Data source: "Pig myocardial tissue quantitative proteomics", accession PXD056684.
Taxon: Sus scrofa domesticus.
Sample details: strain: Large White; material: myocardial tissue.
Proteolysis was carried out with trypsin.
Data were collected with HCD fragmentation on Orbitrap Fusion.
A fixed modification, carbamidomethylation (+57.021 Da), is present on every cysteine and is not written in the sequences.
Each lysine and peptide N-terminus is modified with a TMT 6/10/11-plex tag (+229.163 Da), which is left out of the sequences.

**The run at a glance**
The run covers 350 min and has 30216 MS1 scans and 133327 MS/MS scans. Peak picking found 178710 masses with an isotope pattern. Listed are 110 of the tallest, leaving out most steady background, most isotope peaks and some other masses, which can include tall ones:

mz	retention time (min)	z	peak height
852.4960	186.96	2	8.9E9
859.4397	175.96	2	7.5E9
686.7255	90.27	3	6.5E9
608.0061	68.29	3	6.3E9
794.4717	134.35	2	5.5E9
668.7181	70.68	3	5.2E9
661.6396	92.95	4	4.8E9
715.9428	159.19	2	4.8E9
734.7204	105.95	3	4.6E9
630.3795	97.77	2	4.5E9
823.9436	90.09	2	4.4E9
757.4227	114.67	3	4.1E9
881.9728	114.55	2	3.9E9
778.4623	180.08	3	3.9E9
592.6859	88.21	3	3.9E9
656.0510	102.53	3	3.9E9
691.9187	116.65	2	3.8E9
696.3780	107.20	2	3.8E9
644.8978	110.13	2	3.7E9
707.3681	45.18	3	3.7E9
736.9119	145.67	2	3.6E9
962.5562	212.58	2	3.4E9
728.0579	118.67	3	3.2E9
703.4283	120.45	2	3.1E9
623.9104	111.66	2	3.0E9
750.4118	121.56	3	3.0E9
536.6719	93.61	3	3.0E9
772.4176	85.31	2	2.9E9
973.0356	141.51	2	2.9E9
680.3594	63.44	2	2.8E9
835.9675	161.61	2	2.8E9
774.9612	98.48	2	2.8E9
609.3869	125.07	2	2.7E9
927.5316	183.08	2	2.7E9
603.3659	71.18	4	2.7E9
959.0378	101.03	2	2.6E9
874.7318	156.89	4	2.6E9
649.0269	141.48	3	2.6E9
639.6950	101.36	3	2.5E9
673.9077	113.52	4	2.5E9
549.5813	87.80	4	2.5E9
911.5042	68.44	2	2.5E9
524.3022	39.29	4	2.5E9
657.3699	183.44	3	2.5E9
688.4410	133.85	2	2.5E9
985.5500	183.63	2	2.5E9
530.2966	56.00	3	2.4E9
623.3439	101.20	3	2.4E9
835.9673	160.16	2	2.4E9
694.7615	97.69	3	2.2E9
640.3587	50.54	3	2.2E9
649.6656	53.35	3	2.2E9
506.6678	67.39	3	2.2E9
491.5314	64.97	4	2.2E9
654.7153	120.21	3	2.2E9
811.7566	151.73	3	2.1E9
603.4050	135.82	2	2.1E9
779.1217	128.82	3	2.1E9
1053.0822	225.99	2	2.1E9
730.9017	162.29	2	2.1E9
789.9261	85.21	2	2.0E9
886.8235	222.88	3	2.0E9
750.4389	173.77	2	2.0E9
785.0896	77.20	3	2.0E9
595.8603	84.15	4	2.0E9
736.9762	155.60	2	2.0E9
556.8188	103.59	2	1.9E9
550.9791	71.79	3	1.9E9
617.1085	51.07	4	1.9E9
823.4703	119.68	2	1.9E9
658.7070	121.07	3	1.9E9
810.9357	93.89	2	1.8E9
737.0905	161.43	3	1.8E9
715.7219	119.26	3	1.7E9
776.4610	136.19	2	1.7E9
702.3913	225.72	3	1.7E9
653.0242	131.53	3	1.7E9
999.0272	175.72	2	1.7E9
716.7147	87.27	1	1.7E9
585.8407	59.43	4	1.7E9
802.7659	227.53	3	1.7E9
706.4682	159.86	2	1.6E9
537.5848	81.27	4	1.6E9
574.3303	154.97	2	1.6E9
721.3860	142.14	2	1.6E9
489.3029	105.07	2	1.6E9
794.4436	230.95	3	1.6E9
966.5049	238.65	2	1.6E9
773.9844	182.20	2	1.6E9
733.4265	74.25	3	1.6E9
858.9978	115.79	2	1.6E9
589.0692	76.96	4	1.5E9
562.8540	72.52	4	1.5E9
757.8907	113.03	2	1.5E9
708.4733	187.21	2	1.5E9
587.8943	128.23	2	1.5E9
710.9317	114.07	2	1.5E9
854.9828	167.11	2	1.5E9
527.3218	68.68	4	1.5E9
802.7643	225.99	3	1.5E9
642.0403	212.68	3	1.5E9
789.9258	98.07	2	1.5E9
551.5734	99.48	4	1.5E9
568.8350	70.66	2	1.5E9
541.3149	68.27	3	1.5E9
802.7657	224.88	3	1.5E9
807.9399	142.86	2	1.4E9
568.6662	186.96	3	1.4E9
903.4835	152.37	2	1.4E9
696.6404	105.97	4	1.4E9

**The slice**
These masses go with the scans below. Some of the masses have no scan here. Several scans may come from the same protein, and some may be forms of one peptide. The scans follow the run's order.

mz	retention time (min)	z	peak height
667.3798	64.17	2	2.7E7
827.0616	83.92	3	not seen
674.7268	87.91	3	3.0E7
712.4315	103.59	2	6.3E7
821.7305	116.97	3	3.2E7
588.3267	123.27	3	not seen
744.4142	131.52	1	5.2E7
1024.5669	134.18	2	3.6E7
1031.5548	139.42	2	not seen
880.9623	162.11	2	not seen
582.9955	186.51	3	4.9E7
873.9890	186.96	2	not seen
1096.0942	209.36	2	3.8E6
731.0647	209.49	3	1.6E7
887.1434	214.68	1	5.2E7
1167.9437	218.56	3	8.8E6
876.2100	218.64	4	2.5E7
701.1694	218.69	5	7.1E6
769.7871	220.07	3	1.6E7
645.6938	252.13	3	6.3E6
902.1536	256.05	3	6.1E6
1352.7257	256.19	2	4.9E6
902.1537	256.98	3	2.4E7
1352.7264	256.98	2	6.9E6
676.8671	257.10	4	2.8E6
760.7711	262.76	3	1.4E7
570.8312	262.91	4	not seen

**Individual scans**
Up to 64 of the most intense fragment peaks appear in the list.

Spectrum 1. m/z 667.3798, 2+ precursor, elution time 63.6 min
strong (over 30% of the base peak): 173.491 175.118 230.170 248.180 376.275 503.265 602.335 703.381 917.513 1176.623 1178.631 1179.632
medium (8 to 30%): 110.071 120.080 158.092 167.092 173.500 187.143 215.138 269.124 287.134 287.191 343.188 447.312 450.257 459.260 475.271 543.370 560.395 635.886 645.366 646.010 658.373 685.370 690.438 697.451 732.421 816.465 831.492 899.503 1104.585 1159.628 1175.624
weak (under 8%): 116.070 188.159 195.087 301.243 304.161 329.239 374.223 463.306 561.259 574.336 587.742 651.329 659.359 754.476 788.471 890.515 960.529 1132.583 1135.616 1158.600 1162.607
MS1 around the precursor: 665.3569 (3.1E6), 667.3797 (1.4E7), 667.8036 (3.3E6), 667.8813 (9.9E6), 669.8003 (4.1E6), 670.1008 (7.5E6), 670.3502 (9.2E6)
Peptide call: GSEVTITIER [99%]
Peak labels: 175.118 -> y1, 304.161 -> y2, 732.421 -> y6, 831.492 -> y7, 960.529 -> y8, 287.191 -> b1, 374.223 -> b2, 503.265 -> b3, 602.335 -> b4, 703.381 -> b5, 816.465 -> b6, 917.513 -> b7, 1159.628 -> b9, 158.092 -> y1-NH3, 287.134 -> y2-NH3, 685.370 -> b5-H2O, 899.503 -> b7-H2O, 475.271 -> a3, 574.336 -> a4, 788.471 -> a6, 658.373 -> p-H2O²⁺, 230.170 -> whole tag

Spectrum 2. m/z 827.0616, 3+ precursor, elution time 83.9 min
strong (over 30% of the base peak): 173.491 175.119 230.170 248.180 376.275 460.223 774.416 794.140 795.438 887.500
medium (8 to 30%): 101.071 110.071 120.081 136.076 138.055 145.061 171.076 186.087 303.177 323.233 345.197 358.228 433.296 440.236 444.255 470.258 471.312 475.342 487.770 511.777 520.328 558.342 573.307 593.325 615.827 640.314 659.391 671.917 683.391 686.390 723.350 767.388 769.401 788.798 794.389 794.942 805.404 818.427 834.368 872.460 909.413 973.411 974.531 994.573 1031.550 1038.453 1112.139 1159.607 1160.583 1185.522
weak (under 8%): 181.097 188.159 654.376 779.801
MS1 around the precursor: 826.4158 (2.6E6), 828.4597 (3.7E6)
Peptide call: QLSTDLSGQAFEDAM[+15.9949]AEHQR [99%]
Peak labels: 175.119 -> y1, 303.177 -> y2, 440.236 -> y3, 640.314 -> y5, 973.411 -> y8, 358.228 -> b1, 471.312 -> b2, 558.342 -> b3, 659.391 -> b4, 774.416 -> b5, 887.500 -> b6, 974.531 -> b7, 1031.550 -> b8, 1159.607 -> b9, 723.350 -> y6-CH4SO, 794.389 -> y7-CH4SO, 909.413 -> y8-CH4SO, 1038.453 -> y9-CH4SO, 1185.522 -> y10-CH4SO, 101.071 -> Imm-Q, 110.071 -> Imm-H, 120.081 -> Imm-F, 230.170 -> whole tag

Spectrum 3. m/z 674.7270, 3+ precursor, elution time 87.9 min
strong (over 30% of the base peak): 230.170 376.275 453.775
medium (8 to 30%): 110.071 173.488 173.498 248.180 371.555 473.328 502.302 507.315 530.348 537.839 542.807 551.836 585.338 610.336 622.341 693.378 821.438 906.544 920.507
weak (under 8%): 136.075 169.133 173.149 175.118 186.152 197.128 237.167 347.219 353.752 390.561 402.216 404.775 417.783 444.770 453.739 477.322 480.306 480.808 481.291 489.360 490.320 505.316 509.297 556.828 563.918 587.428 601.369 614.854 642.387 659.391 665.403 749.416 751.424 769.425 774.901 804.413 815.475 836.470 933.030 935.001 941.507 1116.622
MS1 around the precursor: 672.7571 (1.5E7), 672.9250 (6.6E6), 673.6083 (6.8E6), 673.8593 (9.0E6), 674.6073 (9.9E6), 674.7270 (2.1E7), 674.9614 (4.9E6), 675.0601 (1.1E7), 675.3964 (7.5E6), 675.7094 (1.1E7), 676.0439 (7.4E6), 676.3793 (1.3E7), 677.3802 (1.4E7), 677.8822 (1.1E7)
Peptide call: KFGDPVVQADMK [99%]
Peak labels: 376.275 -> y1, 507.315 -> y2, 622.341 -> y3, 693.378 -> y4, 821.438 -> y5, 920.507 -> y6, 1116.622 -> y8, 587.428 -> b1, 906.544 -> b4, 453.775 -> b4²⁺, 502.302 -> b5²⁺, 551.836 -> b6²⁺, 601.369 -> b7²⁺, 665.403 -> b8²⁺, 804.413 -> y5-NH3, 402.216 -> y5-H2O²⁺, 444.770 -> b4-H2O²⁺, 169.133 -> internal PV-CO, 197.128 -> internal PV, 230.170 -> whole tag

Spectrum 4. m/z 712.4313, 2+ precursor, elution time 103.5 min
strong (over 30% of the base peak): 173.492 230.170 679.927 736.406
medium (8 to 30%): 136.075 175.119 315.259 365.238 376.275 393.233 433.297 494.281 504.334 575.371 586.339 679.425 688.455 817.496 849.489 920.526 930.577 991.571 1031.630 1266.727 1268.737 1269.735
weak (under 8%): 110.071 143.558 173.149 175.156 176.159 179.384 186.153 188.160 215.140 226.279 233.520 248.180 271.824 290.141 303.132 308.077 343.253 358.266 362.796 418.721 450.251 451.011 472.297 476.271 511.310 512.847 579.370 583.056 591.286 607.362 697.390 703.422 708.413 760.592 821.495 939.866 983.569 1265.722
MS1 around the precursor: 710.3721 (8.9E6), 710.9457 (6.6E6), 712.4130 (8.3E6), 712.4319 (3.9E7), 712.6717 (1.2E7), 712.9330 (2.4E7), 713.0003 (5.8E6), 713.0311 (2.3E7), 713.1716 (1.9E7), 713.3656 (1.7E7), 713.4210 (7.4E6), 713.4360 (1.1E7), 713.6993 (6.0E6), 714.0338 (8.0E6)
Peptide call: YTLEIAAGK [99%]
Peak labels: 376.275 -> y1, 433.297 -> y2, 504.334 -> y3, 575.371 -> y4, 688.455 -> y5, 817.496 -> y6, 930.577 -> y7, 1031.630 -> y8, 393.233 -> b1, 494.281 -> b2, 607.362 -> b3, 736.406 -> b4, 849.489 -> b5, 920.526 -> b6, 991.571 -> b7, 358.266 -> y1-H2O, 476.271 -> b2-H2O, 365.238 -> a1, 579.370 -> a3, 708.413 -> a4, 821.495 -> a5, 703.422 -> p-H2O²⁺, 215.140 -> internal TL, 136.075 -> Imm-Y, 230.170 -> whole tag

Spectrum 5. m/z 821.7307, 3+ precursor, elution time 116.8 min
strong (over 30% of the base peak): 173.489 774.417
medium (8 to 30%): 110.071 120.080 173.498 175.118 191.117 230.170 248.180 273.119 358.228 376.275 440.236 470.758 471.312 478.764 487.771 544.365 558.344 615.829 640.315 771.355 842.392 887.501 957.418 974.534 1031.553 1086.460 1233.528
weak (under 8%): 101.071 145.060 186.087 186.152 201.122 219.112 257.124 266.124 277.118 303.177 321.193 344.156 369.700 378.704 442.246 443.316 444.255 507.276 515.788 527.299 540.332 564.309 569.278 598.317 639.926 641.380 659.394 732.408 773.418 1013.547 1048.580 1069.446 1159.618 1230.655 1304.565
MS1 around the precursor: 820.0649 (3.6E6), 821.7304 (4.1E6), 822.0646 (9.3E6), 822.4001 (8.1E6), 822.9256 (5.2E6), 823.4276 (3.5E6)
Compared with scan 2, the neutral mass is about 15.99 Da lighter. Shared peaks include scan 2's b6, b7, b8, b9, y1, y2, y3 and y5. Shifted by that mass: scan 2's y8 to 957.418.
Peptide call: QLSTDLSGQAFEDAMAEHQR [99%]
Peak labels: 175.118 -> y1, 303.177 -> y2, 440.236 -> y3, 569.278 -> y4, 640.315 -> y5, 771.355 -> y6, 842.392 -> y7, 957.418 -> y8, 1086.460 -> y9, 1233.528 -> y10, 1304.565 -> y11, 358.228 -> b1, 471.312 -> b2, 558.344 -> b3, 659.394 -> b4, 774.417 -> b5, 887.501 -> b6, 974.534 -> b7, 1031.553 -> b8, 1159.618 -> b9, 1230.655 -> b10, 540.332 -> b3-H2O, 641.380 -> b4-H2O, 1013.547 -> b8-H2O, 443.316 -> a2, 145.060 -> internal SG, 186.087 -> internal GQ, 191.117 -> internal AF-CO, 201.122 -> internal LS, 219.112 -> internal AF, 257.124 -> internal GQA, 266.124 -> internal HQ, 273.119 -> internal SGQ, 277.118 -> internal FE, 344.156 -> internal SGQA, 101.071 -> Imm-Q, 110.071 -> Imm-H, 120.080 -> Imm-F, 230.170 -> whole tag

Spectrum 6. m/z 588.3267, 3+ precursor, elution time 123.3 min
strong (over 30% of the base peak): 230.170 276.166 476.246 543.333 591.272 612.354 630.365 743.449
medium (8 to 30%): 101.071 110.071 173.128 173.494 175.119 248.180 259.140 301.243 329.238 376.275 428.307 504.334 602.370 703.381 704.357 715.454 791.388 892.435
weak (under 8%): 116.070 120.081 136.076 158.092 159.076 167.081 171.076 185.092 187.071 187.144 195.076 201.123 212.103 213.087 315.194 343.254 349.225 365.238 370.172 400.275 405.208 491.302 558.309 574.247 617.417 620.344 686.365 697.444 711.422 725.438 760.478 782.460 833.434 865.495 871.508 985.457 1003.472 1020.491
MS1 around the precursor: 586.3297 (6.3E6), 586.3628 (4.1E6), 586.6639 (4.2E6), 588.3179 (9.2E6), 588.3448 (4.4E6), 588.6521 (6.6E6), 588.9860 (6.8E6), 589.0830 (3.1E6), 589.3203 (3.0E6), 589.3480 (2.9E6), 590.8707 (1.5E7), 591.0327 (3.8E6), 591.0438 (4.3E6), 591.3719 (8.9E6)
Peptide call: GLPDVATIM[+15.9949]EDK [90%]
Peak labels: 376.275 -> y1, 491.302 -> y2, 620.344 -> y3, 400.275 -> b2, 612.354 -> b4, 711.422 -> b5, 782.460 -> b6, 703.381 -> y4-CH4SO, 865.495 -> b7-H2O, 230.170 -> whole tag
Apparently also in the isolation window: VVDSLQTSLDAETR (3+), giving 175.119 -> y1, 276.166 -> y2, 405.208 -> y3, 428.307 -> b2, 476.246 -> y4, 543.333 -> b3, 591.272 -> y5, 630.365 -> b4, 704.357 -> y6, 743.449 -> b5, 791.388 -> y7, 871.508 -> b6, 892.435 -> y8, 1020.491 -> y9

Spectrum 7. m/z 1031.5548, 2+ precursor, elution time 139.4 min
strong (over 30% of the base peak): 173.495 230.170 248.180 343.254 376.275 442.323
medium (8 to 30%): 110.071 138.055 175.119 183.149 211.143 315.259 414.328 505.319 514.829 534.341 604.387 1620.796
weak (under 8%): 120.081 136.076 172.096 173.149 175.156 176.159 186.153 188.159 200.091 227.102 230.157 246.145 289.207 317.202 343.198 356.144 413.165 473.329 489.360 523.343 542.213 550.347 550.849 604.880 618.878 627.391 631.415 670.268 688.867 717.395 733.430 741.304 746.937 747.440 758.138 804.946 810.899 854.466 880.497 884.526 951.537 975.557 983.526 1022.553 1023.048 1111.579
Peptide call: LVPGEEEQAFEVEK [99%]
Peak labels: 376.275 -> y1, 505.319 -> y2, 604.387 -> y3, 733.430 -> y4, 880.497 -> y5, 951.537 -> y6, 1620.796 -> y12, 810.899 -> y12²⁺, 343.254 -> b1, 442.323 -> b2, 983.526 -> b7, 1111.579 -> b8, 315.259 -> a1, 414.328 -> a2, 1022.553 -> p-H2O²⁺, 1023.048 -> p-NH3²⁺, 413.165 -> internal PGEE, 542.213 -> internal PGEEE, 670.268 -> internal PGEEEQ, 120.081 -> Imm-F, 230.170 -> whole tag

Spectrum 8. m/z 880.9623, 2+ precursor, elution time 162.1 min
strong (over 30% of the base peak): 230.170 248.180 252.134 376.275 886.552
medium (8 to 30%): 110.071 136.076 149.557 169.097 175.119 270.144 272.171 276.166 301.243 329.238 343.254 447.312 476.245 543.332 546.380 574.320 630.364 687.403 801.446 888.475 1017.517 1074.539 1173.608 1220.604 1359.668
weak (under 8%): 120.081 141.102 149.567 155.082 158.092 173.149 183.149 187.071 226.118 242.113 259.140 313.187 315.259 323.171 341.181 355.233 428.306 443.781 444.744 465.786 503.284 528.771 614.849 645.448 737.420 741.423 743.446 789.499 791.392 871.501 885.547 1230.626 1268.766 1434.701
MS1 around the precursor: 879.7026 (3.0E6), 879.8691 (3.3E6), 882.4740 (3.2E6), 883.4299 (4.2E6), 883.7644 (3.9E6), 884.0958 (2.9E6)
Peptide call: DSVREGGSGEAVRGR [90%]
Peak labels: 175.119 -> y1, 888.475 -> y9, 444.744 -> y9²⁺, 1230.626 -> y12, 687.403 -> b4, 1017.517 -> b8, 1074.539 -> b9, 158.092 -> y1-NH3, 528.771 -> b9-H2O²⁺, 230.170 -> whole tag

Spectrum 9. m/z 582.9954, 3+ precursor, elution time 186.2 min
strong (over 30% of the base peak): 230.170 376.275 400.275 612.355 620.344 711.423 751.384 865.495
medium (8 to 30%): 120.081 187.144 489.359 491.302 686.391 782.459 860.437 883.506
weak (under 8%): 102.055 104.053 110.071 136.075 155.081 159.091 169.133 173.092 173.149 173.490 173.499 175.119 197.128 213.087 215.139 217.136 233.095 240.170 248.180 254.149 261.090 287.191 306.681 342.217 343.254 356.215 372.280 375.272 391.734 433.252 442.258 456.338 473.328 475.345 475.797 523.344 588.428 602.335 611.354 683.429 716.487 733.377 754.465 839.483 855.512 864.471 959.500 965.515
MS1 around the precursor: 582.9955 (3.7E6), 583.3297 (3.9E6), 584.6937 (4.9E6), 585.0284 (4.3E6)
Against scan 6, this peptide measures about 15.99 Da lighter. Shared peaks include scan 6's b2, b4, b5, b6, y1, y2 and y3.
Peptide call: GLPDVATIMEDK [99%]
Peak labels: 376.275 -> y1, 491.302 -> y2, 620.344 -> y3, 751.384 -> y4, 864.471 -> y5, 965.515 -> y6, 287.191 -> b1, 400.275 -> b2, 612.355 -> b4, 711.423 -> b5, 782.459 -> b6, 883.506 -> b7, 602.335 -> y3-H2O, 733.377 -> y4-H2O, 865.495 -> b7-H2O, 372.280 -> a2, 683.429 -> a5, 754.465 -> a6, 855.512 -> a7, 155.081 -> internal AT-H2O, 173.092 -> internal AT, 187.144 -> internal TI-CO, 197.128 -> internal TI-H2O, 213.087 -> internal PD, 215.139 -> internal TI, 233.095 -> internal ME-CO, 261.090 -> internal ME, 102.055 -> Imm-E, 104.053 -> Imm-M, 230.170 -> whole tag

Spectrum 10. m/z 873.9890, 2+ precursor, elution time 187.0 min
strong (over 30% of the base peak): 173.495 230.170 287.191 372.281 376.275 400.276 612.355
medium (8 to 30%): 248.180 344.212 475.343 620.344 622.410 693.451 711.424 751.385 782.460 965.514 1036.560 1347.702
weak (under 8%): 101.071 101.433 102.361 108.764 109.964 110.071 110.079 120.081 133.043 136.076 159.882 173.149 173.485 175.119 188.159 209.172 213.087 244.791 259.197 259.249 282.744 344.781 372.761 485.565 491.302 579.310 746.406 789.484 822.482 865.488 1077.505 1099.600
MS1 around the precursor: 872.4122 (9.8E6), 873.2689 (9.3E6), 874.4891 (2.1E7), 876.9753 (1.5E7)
Same neutral mass as scan 9, at another charge. Shared peaks include scan 9's b4, b5, b6, y1, y2, y3, y4 and y6.
Peptide call: GLPDVATIMEDK [99%]
Peak labels: 376.275 -> y1, 491.302 -> y2, 620.344 -> y3, 751.385 -> y4, 965.514 -> y6, 1036.560 -> y7, 1347.702 -> y10, 287.191 -> b1, 400.276 -> b2, 612.355 -> b4, 711.424 -> b5, 782.460 -> b6, 259.197 -> a1, 372.281 -> a2, 213.087 -> internal PD, 230.170 -> whole tag

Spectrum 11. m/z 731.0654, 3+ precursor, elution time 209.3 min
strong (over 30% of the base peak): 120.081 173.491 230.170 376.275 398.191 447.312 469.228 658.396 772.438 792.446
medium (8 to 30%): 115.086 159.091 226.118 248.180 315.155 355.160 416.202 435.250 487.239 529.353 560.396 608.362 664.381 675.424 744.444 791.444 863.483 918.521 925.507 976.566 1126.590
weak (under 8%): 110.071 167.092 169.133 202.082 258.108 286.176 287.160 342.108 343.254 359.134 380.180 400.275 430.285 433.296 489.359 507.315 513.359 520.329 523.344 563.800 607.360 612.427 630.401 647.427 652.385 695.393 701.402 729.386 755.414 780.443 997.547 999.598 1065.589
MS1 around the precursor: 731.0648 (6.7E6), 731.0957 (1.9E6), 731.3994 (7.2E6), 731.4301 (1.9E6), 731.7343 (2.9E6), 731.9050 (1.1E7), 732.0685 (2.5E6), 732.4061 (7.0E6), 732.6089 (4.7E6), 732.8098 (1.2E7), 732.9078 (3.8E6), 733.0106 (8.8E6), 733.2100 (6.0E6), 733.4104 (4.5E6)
Peptide call: LSVENPQEFWGDIAK [99%]
Peak labels: 376.275 -> y1, 447.312 -> y2, 560.396 -> y3, 675.424 -> y4, 918.521 -> y6, 1065.589 -> y7, 343.254 -> b1, 430.285 -> b2, 529.353 -> b3, 658.396 -> b4, 772.438 -> b5, 997.547 -> b7, 1126.590 -> b8, 755.414 -> b5-NH3, 630.401 -> a4, 744.444 -> a5, 355.160 -> internal PQE, 359.134 -> internal WGD, 120.081 -> Imm-F, 159.091 -> Imm-W, 230.170 -> whole tag

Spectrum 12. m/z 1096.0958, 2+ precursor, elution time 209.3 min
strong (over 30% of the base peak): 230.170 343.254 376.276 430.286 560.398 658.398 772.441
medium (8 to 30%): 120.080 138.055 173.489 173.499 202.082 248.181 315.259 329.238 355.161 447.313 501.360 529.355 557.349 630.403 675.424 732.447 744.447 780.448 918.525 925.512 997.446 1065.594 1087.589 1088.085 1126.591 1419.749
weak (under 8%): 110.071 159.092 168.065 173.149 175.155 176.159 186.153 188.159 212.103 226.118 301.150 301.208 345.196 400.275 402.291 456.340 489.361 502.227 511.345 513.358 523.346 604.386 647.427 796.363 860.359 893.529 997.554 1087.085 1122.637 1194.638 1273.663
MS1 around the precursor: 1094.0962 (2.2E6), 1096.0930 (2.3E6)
The same neutral mass as scan 11, at another charge and at about the same time. Recurring here: that scan's b7, b8, y1, y2, y3, y4, y6 and y7.
Peptide call: LSVENPQEFWGDIAK [99%]
Peak labels: 376.276 -> y1, 447.313 -> y2, 560.398 -> y3, 675.424 -> y4, 732.447 -> y5, 918.525 -> y6, 1065.594 -> y7, 1194.638 -> y8, 1419.749 -> y10, 343.254 -> b1, 430.286 -> b2, 529.355 -> b3, 658.398 -> b4, 772.441 -> b5, 997.554 -> b7, 1126.591 -> b8, 1273.663 -> b9, 511.345 -> b3-H2O, 315.259 -> a1, 402.291 -> a2, 501.360 -> a3, 630.403 -> a4, 744.447 -> a5, 1087.085 -> p-H2O²⁺, 1087.589 -> p-NH3²⁺, 212.103 -> internal NP, 226.118 -> internal PQ, 355.161 -> internal PQE, 502.227 -> internal PQEF, 120.080 -> Imm-F, 159.092 -> Imm-W, 230.170 -> whole tag, 1088.085 -> p-NH3²⁺ iso1

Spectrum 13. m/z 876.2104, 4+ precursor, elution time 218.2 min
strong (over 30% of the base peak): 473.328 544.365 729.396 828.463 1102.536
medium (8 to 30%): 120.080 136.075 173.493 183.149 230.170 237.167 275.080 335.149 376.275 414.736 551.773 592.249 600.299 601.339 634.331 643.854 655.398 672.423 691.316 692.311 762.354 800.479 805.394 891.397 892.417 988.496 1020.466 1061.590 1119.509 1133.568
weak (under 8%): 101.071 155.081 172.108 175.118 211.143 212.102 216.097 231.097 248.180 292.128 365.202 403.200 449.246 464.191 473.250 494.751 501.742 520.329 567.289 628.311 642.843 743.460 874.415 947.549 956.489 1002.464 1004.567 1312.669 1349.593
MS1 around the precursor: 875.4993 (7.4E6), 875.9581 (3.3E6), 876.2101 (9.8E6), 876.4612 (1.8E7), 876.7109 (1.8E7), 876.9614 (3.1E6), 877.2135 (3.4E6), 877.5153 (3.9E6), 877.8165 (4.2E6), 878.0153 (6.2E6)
Peptide call: ELEQVCNPIISGLYQGAGGPGAGGFGAQAPK [99%]
Peak labels: 376.275 -> y1, 473.328 -> y2, 237.167 -> y2²⁺, 544.365 -> y3, 672.423 -> y4, 743.460 -> y5, 800.479 -> y6, 947.549 -> y7, 1004.567 -> y8, 1061.590 -> y9, 643.854 -> y12²⁺, 601.339 -> b3, 729.396 -> b4, 828.463 -> b5, 988.496 -> b6, 1102.536 -> b7, 1312.669 -> b9, 655.398 -> y4-NH3, 155.081 -> internal GP, 183.149 -> internal PI-CO, 211.143 -> internal PI, 212.102 -> internal NP, 275.080 -> internal CN, 292.128 -> internal YQ, 101.071 -> Imm-Q, 120.080 -> Imm-F, 136.075 -> Imm-Y, 230.170 -> whole tag

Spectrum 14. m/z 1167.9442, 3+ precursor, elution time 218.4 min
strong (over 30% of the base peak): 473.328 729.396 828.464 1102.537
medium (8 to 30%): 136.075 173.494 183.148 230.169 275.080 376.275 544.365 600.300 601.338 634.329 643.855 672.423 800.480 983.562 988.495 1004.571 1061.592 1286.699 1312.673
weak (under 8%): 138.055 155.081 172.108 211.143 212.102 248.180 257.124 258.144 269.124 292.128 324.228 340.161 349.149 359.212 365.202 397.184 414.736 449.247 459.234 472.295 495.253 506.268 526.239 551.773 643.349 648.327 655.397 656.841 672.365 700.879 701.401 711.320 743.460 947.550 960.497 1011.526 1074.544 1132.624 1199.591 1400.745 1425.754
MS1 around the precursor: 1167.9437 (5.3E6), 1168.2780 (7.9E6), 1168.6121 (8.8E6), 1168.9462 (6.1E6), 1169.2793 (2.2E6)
The same neutral mass as scan 13, in a different charge state and at about the same time. The peaks in common include that scan's y3, y4, y5, y6, y7, y8, y9 and y12²⁺.
Peptide call: ELEQVCNPIISGLYQGAGGPGAGGFGAQAPK [99%]
Peak labels: 376.275 -> y1, 473.328 -> y2, 544.365 -> y3, 672.423 -> y4, 743.460 -> y5, 800.480 -> y6, 947.550 -> y7, 1004.571 -> y8, 1061.592 -> y9, 1132.624 -> y10, 1286.699 -> y12, 643.855 -> y12²⁺, 672.365 -> y13²⁺, 1400.745 -> y14, 700.879 -> y14²⁺, 359.212 -> b1, 472.295 -> b2, 601.338 -> b3, 729.396 -> b4, 828.464 -> b5, 988.495 -> b6, 1102.537 -> b7, 1199.591 -> b8, 1312.673 -> b9, 1425.754 -> b10, 655.397 -> y4-NH3, 701.401 -> a4, 960.497 -> a6, 1074.544 -> a7, 155.081 -> internal GP, 183.148 -> internal PI-CO, 211.143 -> internal PI, 212.102 -> internal NP, 257.124 -> internal QGA, 258.144 -> internal ISG, 269.124 -> internal GGPG, 275.080 -> internal CN, 292.128 -> internal YQ, 324.228 -> internal PII, 340.161 -> internal PGAGG, 349.149 -> internal YQG, 136.075 -> Imm-Y, 230.169 -> whole tag

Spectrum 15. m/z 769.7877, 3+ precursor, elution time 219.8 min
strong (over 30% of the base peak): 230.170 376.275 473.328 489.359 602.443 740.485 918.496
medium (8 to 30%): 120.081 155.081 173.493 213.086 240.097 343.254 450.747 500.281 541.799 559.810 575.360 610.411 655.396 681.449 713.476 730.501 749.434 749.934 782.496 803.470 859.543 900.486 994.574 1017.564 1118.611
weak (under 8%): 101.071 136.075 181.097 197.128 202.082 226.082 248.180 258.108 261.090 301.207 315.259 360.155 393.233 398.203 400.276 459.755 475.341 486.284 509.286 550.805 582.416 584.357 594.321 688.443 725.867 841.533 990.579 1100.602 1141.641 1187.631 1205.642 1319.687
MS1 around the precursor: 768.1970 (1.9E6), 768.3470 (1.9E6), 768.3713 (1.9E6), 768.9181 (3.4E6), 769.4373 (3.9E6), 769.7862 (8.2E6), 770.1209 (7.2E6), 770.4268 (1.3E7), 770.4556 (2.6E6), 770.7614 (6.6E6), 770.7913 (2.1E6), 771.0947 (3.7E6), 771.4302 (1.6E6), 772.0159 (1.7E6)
Peptide call: IGPIATPDFIQNAPGLPK [99%]
Peak labels: 376.275 -> y1, 473.328 -> y2, 740.485 -> y5, 343.254 -> b1, 400.276 -> b2, 610.411 -> b4, 681.449 -> b5, 782.496 -> b6, 994.574 -> b8, 1141.641 -> b9, 315.259 -> a1, 582.416 -> a4, 360.155 -> internal PDF, 101.071 -> Imm-Q, 120.081 -> Imm-F, 230.170 -> whole tag

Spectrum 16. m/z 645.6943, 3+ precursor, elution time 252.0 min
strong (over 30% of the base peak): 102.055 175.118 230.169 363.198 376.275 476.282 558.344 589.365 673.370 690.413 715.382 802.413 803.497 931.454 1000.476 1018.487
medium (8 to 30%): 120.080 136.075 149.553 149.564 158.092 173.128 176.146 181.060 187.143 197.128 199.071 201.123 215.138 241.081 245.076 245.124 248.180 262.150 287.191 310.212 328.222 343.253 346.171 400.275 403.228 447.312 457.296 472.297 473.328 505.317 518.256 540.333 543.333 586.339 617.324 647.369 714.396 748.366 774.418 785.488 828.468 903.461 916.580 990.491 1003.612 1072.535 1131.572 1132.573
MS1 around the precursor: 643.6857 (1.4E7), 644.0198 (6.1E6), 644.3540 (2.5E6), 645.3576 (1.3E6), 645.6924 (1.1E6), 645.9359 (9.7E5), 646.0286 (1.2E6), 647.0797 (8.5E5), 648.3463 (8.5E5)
Peptide call: LPPPLGLSPCRDDLR [95%]
Peak labels: 175.118 -> y1, 403.228 -> y3, 518.256 -> y4, 343.253 -> b1, 158.092 -> y1-NH3, 230.169 -> whole tag
Apparently also in the isolation window: GLGTDEESILTLLTSR (3+), giving 262.150 -> y2, 363.198 -> y3, 400.275 -> b2, 457.296 -> b3, 476.282 -> y4, 558.344 -> b4, 589.365 -> y5, 673.370 -> b5, 690.413 -> y6, 802.413 -> b6, 803.497 -> y7, 916.580 -> y8, 931.454 -> b7, 1003.612 -> y9, 1018.487 -> b8, 1131.572 -> b9

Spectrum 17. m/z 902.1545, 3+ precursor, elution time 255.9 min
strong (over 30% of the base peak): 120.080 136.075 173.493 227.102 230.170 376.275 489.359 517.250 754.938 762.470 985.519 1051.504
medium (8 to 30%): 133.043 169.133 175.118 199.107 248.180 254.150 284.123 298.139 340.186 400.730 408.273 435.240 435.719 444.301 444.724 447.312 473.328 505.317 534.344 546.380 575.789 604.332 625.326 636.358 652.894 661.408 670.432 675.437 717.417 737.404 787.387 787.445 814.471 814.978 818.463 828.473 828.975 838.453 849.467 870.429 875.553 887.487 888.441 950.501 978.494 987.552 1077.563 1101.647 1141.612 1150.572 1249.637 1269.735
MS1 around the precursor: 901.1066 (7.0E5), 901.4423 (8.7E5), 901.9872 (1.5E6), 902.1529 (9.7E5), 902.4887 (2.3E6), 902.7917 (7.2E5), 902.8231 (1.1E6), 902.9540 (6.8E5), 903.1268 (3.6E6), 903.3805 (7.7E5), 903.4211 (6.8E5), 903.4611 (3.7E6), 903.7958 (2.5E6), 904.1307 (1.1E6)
Peptide call: TLCLTCVVSGDPAPEISWLK [99%]
Peak labels: 376.275 -> y1, 489.359 -> y2, 675.437 -> y3, 762.470 -> y4, 875.553 -> y5, 1101.647 -> y7, 1269.735 -> y9, 444.301 -> b2, 604.332 -> b3, 717.417 -> b4, 818.463 -> b5, 978.494 -> b6, 1077.563 -> b7, 985.519 -> y16-H2O²⁺, 950.501 -> a6, 284.123 -> internal DPA, 298.139 -> internal APE, 340.186 -> internal PEI, 133.043 -> Imm-C(cam), 230.170 -> whole tag
Apparently also in the isolation window: WGDAGATYVVESTGVFTTMEK (3+), giving 505.317 -> y2, 636.358 -> y3, 737.404 -> y4, 787.387 -> b6, 838.453 -> y5, 888.441 -> b7, 1051.504 -> b8, 1141.612 -> y8, 1150.572 -> b9, 1249.637 -> b10

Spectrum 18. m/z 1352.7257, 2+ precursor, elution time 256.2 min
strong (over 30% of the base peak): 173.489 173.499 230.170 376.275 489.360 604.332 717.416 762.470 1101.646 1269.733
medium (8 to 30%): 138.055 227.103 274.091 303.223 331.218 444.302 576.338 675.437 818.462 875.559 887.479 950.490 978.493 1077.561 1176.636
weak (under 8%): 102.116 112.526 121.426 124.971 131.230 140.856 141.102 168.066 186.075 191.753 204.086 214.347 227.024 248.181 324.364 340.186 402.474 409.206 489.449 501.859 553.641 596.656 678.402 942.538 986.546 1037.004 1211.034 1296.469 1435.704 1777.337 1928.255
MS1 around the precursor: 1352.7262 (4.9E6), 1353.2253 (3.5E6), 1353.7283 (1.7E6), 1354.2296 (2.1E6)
The same neutral mass as scan 17, in a different charge state and at about the same time. The peaks in common include scan 17's b7, y1, y2, y3, y4, y5, y7 and y9.
Peptide call: TLCLTCVVSGDPAPEISWLK [99%]
Peak labels: 376.275 -> y1, 489.360 -> y2, 675.437 -> y3, 762.470 -> y4, 875.559 -> y5, 1101.646 -> y7, 1269.733 -> y9, 331.218 -> b1, 444.302 -> b2, 604.332 -> b3, 717.416 -> b4, 818.462 -> b5, 978.493 -> b6, 1077.561 -> b7, 1176.636 -> b8, 1435.704 -> b11, 303.223 -> a1, 576.338 -> a3, 227.103 -> internal PE, 340.186 -> internal PEI, 230.170 -> whole tag

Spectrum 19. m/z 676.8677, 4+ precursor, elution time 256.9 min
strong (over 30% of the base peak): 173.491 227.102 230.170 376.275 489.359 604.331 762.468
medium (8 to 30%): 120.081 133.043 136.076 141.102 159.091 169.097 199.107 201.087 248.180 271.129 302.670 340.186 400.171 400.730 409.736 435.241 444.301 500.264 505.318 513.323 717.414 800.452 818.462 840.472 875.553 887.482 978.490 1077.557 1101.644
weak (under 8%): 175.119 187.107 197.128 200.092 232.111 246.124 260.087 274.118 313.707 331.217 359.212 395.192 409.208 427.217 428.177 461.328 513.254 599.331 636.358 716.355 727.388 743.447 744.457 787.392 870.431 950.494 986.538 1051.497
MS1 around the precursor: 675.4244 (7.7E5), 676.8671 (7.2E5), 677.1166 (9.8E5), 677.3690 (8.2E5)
The same neutral mass as scan 17, at another charge. Recurring here: scan 17's b5, b6, b7, y1, y2, y4, y5 and y7.
Peptide call: TLCLTCVVSGDPAPEISWLK [99%]
Peak labels: 376.275 -> y1, 489.359 -> y2, 762.468 -> y4, 875.553 -> y5, 1101.644 -> y7, 331.217 -> b1, 444.301 -> b2, 604.331 -> b3, 717.414 -> b4, 818.462 -> b5, 978.490 -> b6, 1077.557 -> b7, 744.457 -> y4-H2O, 800.452 -> b5-H2O, 950.494 -> a6, 141.102 -> internal PA-CO, 169.097 -> internal PA, 187.107 -> internal VS, 199.107 -> internal PE-CO, 227.102 -> internal PE, 246.124 -> internal SW-CO, 260.087 -> internal SGD, 274.118 -> internal SW, 340.186 -> internal PEI, 395.192 -> internal PAPE, 427.217 -> internal PEIS, 133.043 -> Imm-C(cam), 159.091 -> Imm-W, 230.170 -> whole tag

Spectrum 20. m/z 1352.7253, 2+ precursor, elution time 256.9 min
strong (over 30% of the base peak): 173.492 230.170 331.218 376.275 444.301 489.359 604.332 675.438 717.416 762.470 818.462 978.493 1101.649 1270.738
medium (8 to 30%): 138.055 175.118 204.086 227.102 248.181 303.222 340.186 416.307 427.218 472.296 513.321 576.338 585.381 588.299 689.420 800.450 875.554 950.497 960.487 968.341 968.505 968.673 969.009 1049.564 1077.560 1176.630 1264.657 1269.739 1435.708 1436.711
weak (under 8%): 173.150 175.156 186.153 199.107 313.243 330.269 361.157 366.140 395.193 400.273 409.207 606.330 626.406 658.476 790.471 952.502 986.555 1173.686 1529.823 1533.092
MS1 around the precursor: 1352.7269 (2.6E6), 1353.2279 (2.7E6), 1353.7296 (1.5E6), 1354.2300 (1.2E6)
Same precursor as scan 18. The peaks in common include scan 18's b11, y1, y2, y3, y4, y5, y7 and y9.
Peptide call: TLCLTCVVSGDPAPEISWLK [99%]
Peak labels: 376.275 -> y1, 489.359 -> y2, 675.438 -> y3, 762.470 -> y4, 875.554 -> y5, 1101.649 -> y7, 1269.739 -> y9, 331.218 -> b1, 444.301 -> b2, 604.332 -> b3, 717.416 -> b4, 818.462 -> b5, 978.493 -> b6, 1077.560 -> b7, 1176.630 -> b8, 1435.708 -> b11, 800.450 -> b5-H2O, 960.487 -> b6-H2O, 303.222 -> a1, 416.307 -> a2, 576.338 -> a3, 689.420 -> a4, 790.471 -> a5, 950.497 -> a6, 1049.564 -> a7, 199.107 -> internal PE-CO, 227.102 -> internal PE, 340.186 -> internal PEI, 395.193 -> internal PAPE, 427.218 -> internal PEIS, 230.170 -> whole tag, 1270.738 -> y9 iso1, 1436.711 -> b11 iso1

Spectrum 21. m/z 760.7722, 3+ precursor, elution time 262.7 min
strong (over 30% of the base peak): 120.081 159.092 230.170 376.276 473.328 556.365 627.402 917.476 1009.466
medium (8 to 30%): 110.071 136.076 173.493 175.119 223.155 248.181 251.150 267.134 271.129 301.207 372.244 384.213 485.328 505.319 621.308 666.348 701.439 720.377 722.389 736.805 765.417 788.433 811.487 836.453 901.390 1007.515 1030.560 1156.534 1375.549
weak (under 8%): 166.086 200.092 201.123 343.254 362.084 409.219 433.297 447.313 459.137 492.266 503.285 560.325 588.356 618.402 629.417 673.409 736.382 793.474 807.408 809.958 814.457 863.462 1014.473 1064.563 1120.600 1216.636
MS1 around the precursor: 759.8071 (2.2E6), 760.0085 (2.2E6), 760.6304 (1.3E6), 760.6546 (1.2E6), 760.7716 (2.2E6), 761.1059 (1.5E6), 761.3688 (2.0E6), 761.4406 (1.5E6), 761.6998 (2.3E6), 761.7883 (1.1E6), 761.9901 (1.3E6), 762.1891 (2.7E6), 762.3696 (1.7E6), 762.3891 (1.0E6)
Peptide call: AGTTLDEIWLHILDPK [99%]
Peak labels: 376.276 -> y1, 473.328 -> y2, 588.356 -> y3, 701.439 -> y4, 301.207 -> b1, 560.325 -> b4, 673.409 -> b5, 788.433 -> b6, 917.476 -> b7, 1030.560 -> b8, 1216.636 -> b9, 110.071 -> Imm-H, 159.092 -> Imm-W, 230.170 -> whole tag

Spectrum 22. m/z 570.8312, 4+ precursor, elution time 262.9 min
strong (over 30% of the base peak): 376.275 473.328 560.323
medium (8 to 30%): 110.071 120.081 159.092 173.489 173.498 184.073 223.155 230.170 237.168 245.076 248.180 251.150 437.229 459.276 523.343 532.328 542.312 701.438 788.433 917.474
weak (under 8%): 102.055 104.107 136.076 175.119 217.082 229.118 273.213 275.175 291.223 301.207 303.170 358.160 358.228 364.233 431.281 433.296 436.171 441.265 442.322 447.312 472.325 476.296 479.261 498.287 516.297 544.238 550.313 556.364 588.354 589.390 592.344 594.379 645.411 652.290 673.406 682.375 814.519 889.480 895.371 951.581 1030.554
Same neutral mass as scan 21, in a different charge state and at about the same time. Shared peaks include that scan's b5, b6, b7, b8, y1, y2, y3 and y4.
Peptide call: AGTTLDEIWLHILDPK [99%]
Peak labels: 376.275 -> y1, 473.328 -> y2, 237.168 -> y2²⁺, 588.354 -> y3, 701.438 -> y4, 814.519 -> y5, 951.581 -> y6, 476.296 -> y6²⁺, 301.207 -> b1, 358.228 -> b2, 459.276 -> b3, 560.323 -> b4, 673.406 -> b5, 788.433 -> b6, 917.474 -> b7, 1030.554 -> b8, 441.265 -> b3-H2O, 542.312 -> b4-H2O, 273.213 -> a1, 431.281 -> a3, 532.328 -> a4, 645.411 -> a5, 889.480 -> a7, 217.082 -> internal DE-CO, 223.155 -> internal LH-CO, 229.118 -> internal LD, 245.076 -> internal DE, 251.150 -> internal LH, 358.160 -> internal LDE, 364.233 -> internal LHI, 437.229 -> internal WLH, 479.261 -> internal HILD, 544.238 -> internal DEIW, 550.313 -> internal IWLH, 102.055 -> Imm-E, 110.071 -> Imm-H, 159.092 -> Imm-W, 230.170 -> whole tag

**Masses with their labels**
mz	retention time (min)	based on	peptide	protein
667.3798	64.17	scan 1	GSEVTITIER	MYOM3
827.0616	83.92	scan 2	QLSTDLSGQAFEDAM[+15.9949]AEHQR	MYOM3
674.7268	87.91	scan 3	KFGDPVVQADMK	HSPA1B
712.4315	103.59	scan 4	YTLEIAAGK	MYOM3
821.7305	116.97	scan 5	QLSTDLSGQAFEDAMAEHQR	MYOM3
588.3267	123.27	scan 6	GLPDVATIM[+15.9949]EDK	MYOM3
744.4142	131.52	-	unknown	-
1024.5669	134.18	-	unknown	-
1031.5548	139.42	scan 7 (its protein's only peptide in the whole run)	LVPGEEEQAFEVEK	PLAT (rests on one peptide)
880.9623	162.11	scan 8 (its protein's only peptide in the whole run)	DSVREGGSGEAVRGR	DM2 domain-containing protein (A0A8D0QBN5) (rests on one peptide)
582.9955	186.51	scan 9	GLPDVATIMEDK	MYOM3
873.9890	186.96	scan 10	GLPDVATIMEDK	MYOM3
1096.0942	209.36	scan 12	LSVENPQEFWGDIAK	ACSS2
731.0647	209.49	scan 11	LSVENPQEFWGDIAK	ACSS2
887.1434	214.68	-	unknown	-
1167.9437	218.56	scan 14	ELEQVCNPIISGLYQGAGGPGAGGFGAQAPK	HSPA1B
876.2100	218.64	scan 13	ELEQVCNPIISGLYQGAGGPGAGGFGAQAPK	HSPA1B
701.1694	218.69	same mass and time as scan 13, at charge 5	ELEQVCNPIISGLYQGAGGPGAGGFGAQAPK	HSPA1B
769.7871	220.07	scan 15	IGPIATPDFIQNAPGLPK	ACSS2
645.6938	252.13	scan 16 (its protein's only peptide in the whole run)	LPPPLGLSPCRDDLR	RING-type E3 ubiquitin transferase (A0A8D1SNT9) (rests on one peptide)
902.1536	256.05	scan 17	TLCLTCVVSGDPAPEISWLK	MYOM3
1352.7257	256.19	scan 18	TLCLTCVVSGDPAPEISWLK	MYOM3
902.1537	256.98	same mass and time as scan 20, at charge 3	TLCLTCVVSGDPAPEISWLK	MYOM3
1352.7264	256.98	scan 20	TLCLTCVVSGDPAPEISWLK	MYOM3
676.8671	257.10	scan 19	TLCLTCVVSGDPAPEISWLK	MYOM3
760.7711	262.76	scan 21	AGTTLDEIWLHILDPK	MYOM3
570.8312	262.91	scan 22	AGTTLDEIWLHILDPK	MYOM3

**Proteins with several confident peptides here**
- Scans 1, 2, 4, 5, 6, 9, 10, 17, 18, 19, 20, 21 and 22: 6 peptides of Myomesin-3 (MYOM3, A0A4X1VWS4). These scans cover residues 1271-1286, 1293-1301, 1305-1324, 1341-1372 and 1389-1398 of its 1464 residues.
- Scans 3, 13 and 14: 2 peptides of Heat shock 70 kDa protein 1B (HSPA1B, Q6S4N2). These scans cover residues 77-88 and 598-628 of its 641 residues.
- Scans 11, 12 and 15: 2 peptides of Propionate--CoA ligase (ACSS2, A0A8D1WY44). These scans cover residues 53-67 and 652-669 of its 714 residues.